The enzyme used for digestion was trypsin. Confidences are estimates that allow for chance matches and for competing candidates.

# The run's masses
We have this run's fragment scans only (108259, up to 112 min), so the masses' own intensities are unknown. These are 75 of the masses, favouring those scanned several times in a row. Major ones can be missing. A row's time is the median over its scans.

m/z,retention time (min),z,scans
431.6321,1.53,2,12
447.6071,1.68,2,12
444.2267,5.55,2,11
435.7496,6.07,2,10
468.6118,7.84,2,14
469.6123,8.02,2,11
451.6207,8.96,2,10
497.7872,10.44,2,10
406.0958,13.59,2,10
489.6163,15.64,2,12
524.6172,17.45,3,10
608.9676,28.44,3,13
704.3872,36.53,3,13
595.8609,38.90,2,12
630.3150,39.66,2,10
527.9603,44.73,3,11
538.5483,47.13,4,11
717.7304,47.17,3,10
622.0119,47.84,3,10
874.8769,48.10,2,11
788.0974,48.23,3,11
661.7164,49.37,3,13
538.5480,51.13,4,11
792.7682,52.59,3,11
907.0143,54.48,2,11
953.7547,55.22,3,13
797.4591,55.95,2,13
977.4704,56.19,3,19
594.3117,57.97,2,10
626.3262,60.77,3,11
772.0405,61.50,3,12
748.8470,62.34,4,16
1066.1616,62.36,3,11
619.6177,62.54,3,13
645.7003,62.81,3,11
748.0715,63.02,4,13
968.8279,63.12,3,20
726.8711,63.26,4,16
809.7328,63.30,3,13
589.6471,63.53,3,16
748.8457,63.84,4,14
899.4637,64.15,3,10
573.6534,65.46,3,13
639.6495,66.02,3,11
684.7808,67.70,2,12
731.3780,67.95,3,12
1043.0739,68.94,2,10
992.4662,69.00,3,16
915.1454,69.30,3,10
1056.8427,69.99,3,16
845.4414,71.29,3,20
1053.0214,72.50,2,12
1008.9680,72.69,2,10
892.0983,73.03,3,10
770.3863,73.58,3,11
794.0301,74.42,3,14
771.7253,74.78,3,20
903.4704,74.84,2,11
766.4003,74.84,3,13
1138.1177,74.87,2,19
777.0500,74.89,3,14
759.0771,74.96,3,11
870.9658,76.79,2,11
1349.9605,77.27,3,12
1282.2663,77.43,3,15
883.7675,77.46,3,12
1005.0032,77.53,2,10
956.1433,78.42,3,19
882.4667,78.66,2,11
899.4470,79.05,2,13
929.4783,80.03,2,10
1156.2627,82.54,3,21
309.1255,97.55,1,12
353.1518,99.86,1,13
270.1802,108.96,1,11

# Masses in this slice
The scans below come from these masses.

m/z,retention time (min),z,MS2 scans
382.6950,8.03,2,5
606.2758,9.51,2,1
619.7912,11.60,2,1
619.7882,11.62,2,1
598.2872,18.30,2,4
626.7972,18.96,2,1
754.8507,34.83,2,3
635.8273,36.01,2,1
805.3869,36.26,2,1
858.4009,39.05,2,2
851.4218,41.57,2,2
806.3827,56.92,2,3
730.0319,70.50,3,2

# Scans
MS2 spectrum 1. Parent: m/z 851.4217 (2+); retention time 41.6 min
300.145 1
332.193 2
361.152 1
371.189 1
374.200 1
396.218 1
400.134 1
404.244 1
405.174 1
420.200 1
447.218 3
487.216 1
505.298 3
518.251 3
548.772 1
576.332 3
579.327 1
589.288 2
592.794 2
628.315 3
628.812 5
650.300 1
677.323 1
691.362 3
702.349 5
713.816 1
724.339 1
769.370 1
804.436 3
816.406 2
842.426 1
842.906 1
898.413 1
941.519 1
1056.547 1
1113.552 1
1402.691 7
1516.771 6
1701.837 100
Assignments: 404.244: y4, 505.298: y5, 576.332: y6, 691.362: y7, 804.436: y8, 941.519: y9, 1056.547: y10, 1113.552: y11, 592.794: y12²⁺, 628.315: y13²⁺, 1402.691: y14, 447.218: b4, 518.251: b5, 589.288: b6, 898.413: b9, 548.772: y11-NH3²⁺, 769.370: b16-H2O²⁺, 842.426: p-H2O²⁺, 842.906: p-NH3²⁺, 1701.837: p, 332.193: internal IFA, 628.812: y13²⁺ iso1
Possible identities:
1. ADIFAAGDHIDATAVSK 99%

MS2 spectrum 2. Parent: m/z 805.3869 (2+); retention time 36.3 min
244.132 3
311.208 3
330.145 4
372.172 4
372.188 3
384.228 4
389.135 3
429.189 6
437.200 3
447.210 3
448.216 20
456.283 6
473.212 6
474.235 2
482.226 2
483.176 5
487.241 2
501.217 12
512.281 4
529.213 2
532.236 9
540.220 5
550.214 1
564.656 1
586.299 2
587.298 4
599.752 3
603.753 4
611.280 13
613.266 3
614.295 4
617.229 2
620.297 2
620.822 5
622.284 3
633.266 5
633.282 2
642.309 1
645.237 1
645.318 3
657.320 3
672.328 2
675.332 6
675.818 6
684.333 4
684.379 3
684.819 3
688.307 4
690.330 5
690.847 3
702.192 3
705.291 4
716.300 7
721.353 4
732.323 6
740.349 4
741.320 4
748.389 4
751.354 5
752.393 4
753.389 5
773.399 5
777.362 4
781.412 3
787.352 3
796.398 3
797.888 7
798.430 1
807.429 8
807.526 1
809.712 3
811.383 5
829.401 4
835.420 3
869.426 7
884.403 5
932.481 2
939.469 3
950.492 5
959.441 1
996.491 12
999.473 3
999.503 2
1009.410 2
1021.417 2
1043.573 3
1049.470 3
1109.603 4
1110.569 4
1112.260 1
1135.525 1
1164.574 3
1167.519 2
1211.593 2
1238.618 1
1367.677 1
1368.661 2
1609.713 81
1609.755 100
Assignments: 448.216: y4, 611.280: y5, 939.469: y9, 996.491: y10, 1238.618: y12, 1367.677: y13, 684.333: y13²⁺, 372.172: b3, 501.217: b4, 614.295: b5, 829.401: b8, 999.503: b10, 384.228: y4-CH4SO, 675.332: y13-H2O²⁺, 675.818: y13-NH3²⁺, 740.349: y14-NH3²⁺, 811.383: b8-H2O, 773.399: p-CH4SO²⁺, 796.398: p-H2O²⁺
Possible identities:
1. IEEELGASAVYPGM(ox)K 95%

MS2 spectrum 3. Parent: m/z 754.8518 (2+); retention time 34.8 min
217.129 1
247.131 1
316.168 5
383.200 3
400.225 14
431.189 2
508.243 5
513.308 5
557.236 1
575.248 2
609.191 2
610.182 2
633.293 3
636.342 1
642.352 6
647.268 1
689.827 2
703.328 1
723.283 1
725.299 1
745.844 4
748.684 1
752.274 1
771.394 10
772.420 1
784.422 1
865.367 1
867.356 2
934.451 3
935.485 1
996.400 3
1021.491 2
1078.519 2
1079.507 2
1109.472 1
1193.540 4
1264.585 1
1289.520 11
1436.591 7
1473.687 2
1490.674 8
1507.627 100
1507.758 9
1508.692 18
Assignments: 400.225: y3, 513.308: y4, 642.352: y5, 771.394: y6, 934.451: y7, 1021.491: y8, 1078.519: y9, 1193.540: y10, 1264.585: y11, 316.168: b3, 431.189: b4, 575.248: b6, 867.356: b8, 996.400: b9, 1109.472: b10, 383.200: y3-NH3, 557.236: b6-H2O, 745.844: p-H2O²⁺, 1508.692: p
Possible identities:
1. MLADGSYEELPQR 99%

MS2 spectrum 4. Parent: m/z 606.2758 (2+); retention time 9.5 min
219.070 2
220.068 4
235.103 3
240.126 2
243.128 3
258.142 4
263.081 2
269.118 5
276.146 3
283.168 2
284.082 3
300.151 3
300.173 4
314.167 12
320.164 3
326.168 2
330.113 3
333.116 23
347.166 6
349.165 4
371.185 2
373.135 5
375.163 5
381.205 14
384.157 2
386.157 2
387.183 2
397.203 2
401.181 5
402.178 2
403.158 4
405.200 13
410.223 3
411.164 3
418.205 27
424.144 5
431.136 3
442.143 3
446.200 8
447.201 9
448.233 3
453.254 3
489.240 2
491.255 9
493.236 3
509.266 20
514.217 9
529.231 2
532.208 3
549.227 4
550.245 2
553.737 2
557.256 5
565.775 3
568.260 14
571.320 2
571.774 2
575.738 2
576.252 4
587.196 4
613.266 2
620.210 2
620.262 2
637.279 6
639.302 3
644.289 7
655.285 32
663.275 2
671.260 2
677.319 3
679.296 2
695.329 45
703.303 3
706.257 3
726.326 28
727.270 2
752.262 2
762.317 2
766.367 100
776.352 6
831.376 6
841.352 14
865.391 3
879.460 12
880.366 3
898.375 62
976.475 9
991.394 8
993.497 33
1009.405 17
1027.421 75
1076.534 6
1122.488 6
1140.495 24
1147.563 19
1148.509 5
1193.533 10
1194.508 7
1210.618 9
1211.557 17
Assignments: 381.205: y3, 509.266: y4, 695.329: y6, 766.367: y7, 879.460: y8, 993.497: y9, 333.116: b3, 446.200: b4, 703.303: b7, 831.376: b8, 491.255: y4-H2O, 677.319: y6-H2O, 976.475: y9-NH3, 1076.534: y10-CH4SO, 639.302: b7-CH4SO, 418.205: a4, 1211.557: p
Possible identities:
1. AM(ox)NIAGEQYAK 90%

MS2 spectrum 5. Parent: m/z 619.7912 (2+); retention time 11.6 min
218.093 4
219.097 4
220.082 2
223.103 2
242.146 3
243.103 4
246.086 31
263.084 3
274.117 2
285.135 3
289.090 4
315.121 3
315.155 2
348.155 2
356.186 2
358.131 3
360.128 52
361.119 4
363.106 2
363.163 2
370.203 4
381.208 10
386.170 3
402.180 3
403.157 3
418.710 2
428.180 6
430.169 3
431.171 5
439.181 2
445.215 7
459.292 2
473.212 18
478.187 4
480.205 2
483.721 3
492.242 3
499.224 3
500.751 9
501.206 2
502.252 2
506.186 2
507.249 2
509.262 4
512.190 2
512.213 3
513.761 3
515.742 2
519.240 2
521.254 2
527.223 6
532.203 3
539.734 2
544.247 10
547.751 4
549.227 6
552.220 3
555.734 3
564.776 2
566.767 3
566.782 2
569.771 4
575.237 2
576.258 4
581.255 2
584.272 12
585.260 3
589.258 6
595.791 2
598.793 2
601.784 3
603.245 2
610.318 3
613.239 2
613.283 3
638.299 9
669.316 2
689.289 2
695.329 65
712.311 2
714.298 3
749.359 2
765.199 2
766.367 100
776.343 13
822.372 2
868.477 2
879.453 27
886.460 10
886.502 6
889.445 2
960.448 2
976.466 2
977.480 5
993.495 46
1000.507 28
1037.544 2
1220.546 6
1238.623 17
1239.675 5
Compared with scan 4, this peptide measures about 27.03 Da heavier. Recurring here: scan 4's y3, y4, y6, y7, y8 and y9.
Assignments: 381.208: y3, 509.262: y4, 638.299: y5, 695.329: y6, 766.367: y7, 879.453: y8, 993.495: y9, 246.086: b2, 360.128: b3, 473.212: b4, 544.247: b5, 492.242: y4-NH3, 749.359: y7-NH3, 976.466: y9-NH3, 527.223: b5-NH3, 712.311: b7-H2O, 218.093: a2, 445.215: a4, 242.146: internal IAG, 356.186: internal NIAG, 363.163: internal QYA, 478.187: internal GEQY
Possible identities:
1. (carb)-AMNIAGEQYAK 65%

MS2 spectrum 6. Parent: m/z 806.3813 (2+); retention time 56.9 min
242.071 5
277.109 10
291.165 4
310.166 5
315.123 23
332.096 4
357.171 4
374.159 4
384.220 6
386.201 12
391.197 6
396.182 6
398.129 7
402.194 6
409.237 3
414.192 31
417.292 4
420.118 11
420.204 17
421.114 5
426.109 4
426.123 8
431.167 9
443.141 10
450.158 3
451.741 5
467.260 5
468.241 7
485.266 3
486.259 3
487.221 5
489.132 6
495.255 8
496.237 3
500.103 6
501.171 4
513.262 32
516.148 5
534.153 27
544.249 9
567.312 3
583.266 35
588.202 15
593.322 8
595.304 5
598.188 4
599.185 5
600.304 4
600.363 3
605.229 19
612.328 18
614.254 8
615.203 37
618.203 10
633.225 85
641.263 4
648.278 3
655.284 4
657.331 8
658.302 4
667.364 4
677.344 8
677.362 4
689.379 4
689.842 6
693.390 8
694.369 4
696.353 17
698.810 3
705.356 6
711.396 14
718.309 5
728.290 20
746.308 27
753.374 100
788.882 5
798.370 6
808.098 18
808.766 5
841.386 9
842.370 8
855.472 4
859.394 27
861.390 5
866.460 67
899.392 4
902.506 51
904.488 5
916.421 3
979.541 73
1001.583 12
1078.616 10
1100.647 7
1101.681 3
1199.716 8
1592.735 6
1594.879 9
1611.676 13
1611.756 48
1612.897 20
Assignments: 291.165: y3, 420.204: y4, 583.266: y5, 696.353: y6, 753.374: y7, 866.460: y8, 979.541: y9, 1078.616: y10, 705.356: y13²⁺, 420.118: b4, 534.153: b5, 633.225: b6, 746.308: b7, 859.394: b8, 916.421: b9, 402.194: y4-H2O, 516.148: b5-H2O, 728.290: b7-H2O, 841.386: b8-H2O, 842.370: b8-NH3, 899.392: b9-NH3, 605.229: a6, 1611.756: p, 431.167: internal GC(cam)NV
Possible identities:
1. DSGC(cam)NVIIGLYEGSK 99%

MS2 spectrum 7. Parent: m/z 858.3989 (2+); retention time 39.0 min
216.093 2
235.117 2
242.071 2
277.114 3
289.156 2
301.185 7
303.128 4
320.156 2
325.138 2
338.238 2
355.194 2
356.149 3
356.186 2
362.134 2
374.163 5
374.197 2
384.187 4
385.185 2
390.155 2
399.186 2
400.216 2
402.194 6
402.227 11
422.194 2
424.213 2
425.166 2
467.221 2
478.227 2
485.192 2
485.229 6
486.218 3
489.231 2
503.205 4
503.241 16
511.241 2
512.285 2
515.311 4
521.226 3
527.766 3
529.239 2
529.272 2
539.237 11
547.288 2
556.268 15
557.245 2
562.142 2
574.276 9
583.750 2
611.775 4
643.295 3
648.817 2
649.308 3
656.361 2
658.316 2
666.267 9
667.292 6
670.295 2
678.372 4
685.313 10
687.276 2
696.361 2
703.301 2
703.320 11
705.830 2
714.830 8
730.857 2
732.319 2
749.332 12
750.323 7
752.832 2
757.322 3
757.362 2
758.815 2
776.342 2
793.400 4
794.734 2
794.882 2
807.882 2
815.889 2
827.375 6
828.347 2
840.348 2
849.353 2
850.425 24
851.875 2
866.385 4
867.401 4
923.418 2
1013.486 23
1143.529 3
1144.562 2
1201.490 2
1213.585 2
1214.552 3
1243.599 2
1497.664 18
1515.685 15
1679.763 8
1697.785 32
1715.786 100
Assignments: 301.185: y3, 402.227: y4, 515.311: y5, 678.372: y6, 793.400: y7, 850.425: y8, 1013.486: y9, 714.830: y13²⁺, 1515.685: y14, 402.194: b4, 503.241: b5, 574.276: b6, 703.320: b7, 866.385: b8, 1201.490: b11, 705.830: y13-H2O²⁺, 1497.664: y14-H2O, 749.332: y14-H2O²⁺, 384.187: b4-H2O, 485.229: b5-H2O, 486.218: b5-NH3, 556.268: b6-H2O, 557.245: b6-NH3, 685.313: b7-H2O, 849.353: b8-NH3, 303.128: internal SNT, 374.163: internal SNTA
Possible identities:
1. SISNTAEYGDYITGPK 99%

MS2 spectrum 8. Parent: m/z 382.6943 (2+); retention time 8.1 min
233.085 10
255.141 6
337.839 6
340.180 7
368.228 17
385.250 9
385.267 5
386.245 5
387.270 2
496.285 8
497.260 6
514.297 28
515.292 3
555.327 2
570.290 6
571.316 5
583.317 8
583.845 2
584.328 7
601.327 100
Assignments: nothing assigned
Possible identities: none found

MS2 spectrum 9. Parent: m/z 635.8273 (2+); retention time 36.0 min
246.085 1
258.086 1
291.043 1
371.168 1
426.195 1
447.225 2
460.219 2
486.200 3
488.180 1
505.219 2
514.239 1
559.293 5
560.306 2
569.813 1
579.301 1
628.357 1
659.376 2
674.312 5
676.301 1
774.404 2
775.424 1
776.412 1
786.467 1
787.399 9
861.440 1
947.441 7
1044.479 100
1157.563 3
Assignments: 460.219: y4, 559.293: y5, 674.312: y6, 787.399: y7, 947.441: y8, 1044.479: y9, 1157.563: y10, 579.301: y10²⁺, 514.239: y9-NH3²⁺, 258.086: internal PC(cam), 486.200: internal PC(cam)LD
Possible identities:
1. IIPC(cam)LDVNNGR 99%

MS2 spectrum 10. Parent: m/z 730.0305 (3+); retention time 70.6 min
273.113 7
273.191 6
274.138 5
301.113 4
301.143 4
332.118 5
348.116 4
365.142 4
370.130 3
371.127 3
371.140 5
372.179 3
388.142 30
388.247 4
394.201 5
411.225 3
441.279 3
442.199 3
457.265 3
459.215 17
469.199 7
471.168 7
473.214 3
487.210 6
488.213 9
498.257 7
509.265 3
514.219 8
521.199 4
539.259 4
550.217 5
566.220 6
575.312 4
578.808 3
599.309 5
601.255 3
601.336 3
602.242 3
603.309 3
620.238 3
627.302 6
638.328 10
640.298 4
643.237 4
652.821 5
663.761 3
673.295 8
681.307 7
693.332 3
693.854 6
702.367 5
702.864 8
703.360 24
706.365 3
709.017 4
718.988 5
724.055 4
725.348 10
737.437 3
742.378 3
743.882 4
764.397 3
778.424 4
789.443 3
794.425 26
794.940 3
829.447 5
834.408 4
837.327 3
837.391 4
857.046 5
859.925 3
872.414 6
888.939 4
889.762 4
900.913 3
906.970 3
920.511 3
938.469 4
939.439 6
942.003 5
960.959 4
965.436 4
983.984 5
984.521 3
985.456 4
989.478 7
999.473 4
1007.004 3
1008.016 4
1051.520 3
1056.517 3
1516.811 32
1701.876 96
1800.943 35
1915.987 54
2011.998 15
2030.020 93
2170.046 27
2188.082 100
Assignments: 834.408: y8, 638.328: y12²⁺, 702.367: y13²⁺, 1516.811: y14, 794.425: y15²⁺, 1701.876: y16, 1800.943: y17, 1915.987: y18, 2030.020: y19, 388.142: b4, 487.210: b5, 601.255: b6, 742.378: b14²⁺, 900.913: b17²⁺, 473.214: y9-H2O²⁺, 693.854: y13-NH3²⁺, 2011.998: y19-H2O, 1007.004: y19-NH3²⁺, 370.130: b4-H2O, 469.199: b5-H2O, 459.215: a5, 2188.082: p, 301.113: internal AND, 372.179: internal LEE, 441.279: internal LQAK, 702.864: y13²⁺ iso1
Possible identities:
1. SANDVNALQAKLEEAMDAGIK 99%

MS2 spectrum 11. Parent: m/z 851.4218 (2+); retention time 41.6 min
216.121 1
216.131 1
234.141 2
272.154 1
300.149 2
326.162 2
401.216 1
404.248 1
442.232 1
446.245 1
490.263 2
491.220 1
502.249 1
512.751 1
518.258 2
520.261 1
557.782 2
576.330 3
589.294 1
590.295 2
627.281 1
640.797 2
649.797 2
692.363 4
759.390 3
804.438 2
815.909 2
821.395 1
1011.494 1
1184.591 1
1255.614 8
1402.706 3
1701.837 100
Same precursor as scan 1 and at about the same time. Recurring here: that scan's b5, b6, y4, y6, y8 and y14.
Assignments: 234.141: y2, 404.248: y4, 576.330: y6, 804.438: y8, 1184.591: y12, 1255.614: y13, 1402.706: y14, 815.909: y16²⁺, 300.149: b3, 518.258: b5, 589.294: b6, 1011.494: b10, 649.797: b13²⁺, 216.131: y2-H2O, 520.261: y10-NH3²⁺, 640.797: b13-H2O²⁺, 272.154: a3, 490.263: a5, 1701.837: p
Possible identities:
1. ADIFAAGDHIDATAVSK 99%

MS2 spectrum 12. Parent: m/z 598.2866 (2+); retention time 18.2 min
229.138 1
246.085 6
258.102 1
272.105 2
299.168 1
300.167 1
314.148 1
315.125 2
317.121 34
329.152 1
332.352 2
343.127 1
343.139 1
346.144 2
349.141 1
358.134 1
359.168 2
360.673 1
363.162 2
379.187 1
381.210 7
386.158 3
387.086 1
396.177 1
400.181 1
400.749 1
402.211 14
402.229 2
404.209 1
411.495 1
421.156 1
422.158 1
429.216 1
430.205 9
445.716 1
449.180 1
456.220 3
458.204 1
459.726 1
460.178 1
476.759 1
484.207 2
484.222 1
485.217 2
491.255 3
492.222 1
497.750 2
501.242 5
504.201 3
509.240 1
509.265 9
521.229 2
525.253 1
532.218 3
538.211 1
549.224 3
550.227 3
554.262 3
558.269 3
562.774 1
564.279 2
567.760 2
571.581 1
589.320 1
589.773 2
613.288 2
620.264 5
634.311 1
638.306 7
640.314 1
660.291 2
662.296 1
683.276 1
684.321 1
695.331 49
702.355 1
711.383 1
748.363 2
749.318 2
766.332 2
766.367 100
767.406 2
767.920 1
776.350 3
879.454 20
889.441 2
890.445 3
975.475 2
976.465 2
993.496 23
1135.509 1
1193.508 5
Relative to scan 4, this peptide measures about 15.98 Da lighter. The peaks in common include that scan's y3, y4, y6, y7, y8 and y9.
Assignments: 381.210: y3, 509.265: y4, 638.306: y5, 695.331: y6, 766.367: y7, 879.454: y8, 993.496: y9, 562.774: y10²⁺, 317.121: b3, 430.205: b4, 501.242: b5, 558.269: b6, 491.255: y4-H2O, 748.363: y7-H2O, 975.475: y9-H2O, 976.465: y9-NH3, 554.262: y10-NH3²⁺, 484.222: b5-NH3, 402.211: a4, 589.773: p-NH3²⁺, 299.168: internal NIA, 315.125: internal GEQ, 363.162: internal QYA
Possible identities:
1. AMNIAGEQYAK 99%

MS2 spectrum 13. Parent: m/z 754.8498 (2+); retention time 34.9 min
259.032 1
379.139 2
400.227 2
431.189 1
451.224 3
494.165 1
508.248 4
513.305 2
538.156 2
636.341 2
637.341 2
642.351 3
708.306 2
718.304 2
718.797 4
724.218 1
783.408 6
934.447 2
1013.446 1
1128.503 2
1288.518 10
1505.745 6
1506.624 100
The same precursor as scan 3 and at about the same time. Recurring here: scan 3's b4, y3, y4, y5 and y7.
Assignments: 400.227: y3, 513.305: y4, 642.351: y5, 934.447: y7, 431.189: b4
Possible identities:
1. MLADGSYEELPQR 90%
Another precursor seems to contribute: AFC(cam)DDDFKGFER (2+, m/z 753.81): 379.139: b3, 451.224: y3, 494.165: b4, 636.341: y5, 783.408: y6, 1013.446: y8

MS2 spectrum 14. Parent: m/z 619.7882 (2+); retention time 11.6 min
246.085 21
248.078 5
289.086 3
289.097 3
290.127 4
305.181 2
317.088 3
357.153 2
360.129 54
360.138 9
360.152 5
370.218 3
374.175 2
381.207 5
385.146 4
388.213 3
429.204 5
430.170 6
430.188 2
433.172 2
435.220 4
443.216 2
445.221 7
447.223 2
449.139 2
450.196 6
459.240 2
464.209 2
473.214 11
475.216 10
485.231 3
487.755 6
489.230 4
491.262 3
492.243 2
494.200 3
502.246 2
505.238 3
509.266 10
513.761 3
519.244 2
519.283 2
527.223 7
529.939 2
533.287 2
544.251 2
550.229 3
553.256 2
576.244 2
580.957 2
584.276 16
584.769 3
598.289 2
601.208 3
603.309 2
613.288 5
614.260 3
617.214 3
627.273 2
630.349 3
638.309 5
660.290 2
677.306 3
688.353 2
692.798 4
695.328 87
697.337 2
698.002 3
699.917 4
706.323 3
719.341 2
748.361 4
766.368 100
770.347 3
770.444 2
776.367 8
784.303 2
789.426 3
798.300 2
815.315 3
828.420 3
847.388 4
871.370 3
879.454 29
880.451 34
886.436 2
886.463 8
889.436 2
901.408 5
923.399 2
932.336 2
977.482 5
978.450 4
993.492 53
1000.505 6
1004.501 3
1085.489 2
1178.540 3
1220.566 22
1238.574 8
Compared with scan 12, this peptide measures about 43.00 Da heavier. The peaks in common include scan 12's y3, y4, y5, y6, y7, y8 and y9. Moved by the same mass: scan 12's b3 to 360.129, b4 to 473.214, b5 to 544.251.
Assignments: 381.207: y3, 509.266: y4, 638.309: y5, 695.328: y6, 766.368: y7, 879.454: y8, 993.492: y9, 246.085: b2, 360.129: b3, 473.214: b4, 544.251: b5, 492.243: y4-NH3, 748.361: y7-H2O, 527.223: b5-NH3, 445.221: a4, 1238.574: p
Possible identities:
1. (carb)-AMNIAGEQYAK 70%

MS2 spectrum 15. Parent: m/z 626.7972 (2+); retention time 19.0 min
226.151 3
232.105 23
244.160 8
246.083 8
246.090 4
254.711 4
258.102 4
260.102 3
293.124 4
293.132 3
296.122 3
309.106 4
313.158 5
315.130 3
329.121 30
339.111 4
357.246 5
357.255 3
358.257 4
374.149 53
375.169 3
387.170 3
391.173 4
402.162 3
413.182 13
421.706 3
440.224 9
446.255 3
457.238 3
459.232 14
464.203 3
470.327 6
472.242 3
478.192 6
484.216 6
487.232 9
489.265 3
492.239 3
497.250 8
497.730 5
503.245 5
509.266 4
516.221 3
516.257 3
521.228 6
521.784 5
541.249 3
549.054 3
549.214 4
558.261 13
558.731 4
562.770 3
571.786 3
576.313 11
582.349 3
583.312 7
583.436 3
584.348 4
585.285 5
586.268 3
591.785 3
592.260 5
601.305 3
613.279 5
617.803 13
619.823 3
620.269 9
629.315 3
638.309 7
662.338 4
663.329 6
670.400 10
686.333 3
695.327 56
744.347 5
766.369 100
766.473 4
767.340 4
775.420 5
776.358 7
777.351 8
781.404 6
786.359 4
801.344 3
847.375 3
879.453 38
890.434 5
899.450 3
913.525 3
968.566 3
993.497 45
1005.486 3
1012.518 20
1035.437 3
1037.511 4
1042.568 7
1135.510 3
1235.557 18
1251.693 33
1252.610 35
Against scan 12, the neutral mass is about 57.02 Da heavier. The peaks in common include that scan's y4, y5, y6, y7, y8, y9 and y10²⁺. Shifted by that mass: scan 12's b3 to 374.149, b4 to 487.232, b5 to 558.261.
Assignments: 509.266: y4, 638.309: y5, 695.327: y6, 766.369: y7, 879.453: y8, 440.224: y8²⁺, 993.497: y9, 497.250: y9²⁺, 562.770: y10²⁺, 260.102: b2, 374.149: b3, 487.232: b4, 558.261: b5, 744.347: b7, 1035.437: b9, 492.239: y4-NH3, 375.169: y7-NH3²⁺, 541.249: b5-NH3, 232.105: a2, 459.232: a4, 617.803: p-H2O²⁺, 246.090: internal MN, 315.130: internal GEQ, 478.192: internal GEQY
Possible identities:
1. (cam)-AMNIAGEQYAK 85%

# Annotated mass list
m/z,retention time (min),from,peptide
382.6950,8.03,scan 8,unknown
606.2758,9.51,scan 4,AM(ox)NIAGEQYAK
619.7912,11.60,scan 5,(carb)-AMNIAGEQYAK (uncertain)
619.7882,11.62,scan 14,(carb)-AMNIAGEQYAK (uncertain)
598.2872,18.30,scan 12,AMNIAGEQYAK
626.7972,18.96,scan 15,(cam)-AMNIAGEQYAK
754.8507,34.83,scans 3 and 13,MLADGSYEELPQR
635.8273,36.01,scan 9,IIPC(cam)LDVNNGR
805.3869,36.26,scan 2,IEEELGASAVYPGM(ox)K
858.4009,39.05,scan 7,SISNTAEYGDYITGPK
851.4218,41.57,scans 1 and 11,ADIFAAGDHIDATAVSK
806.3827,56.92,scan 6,DSGC(cam)NVIIGLYEGSK
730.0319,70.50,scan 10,SANDVNALQAKLEEAMDAGIK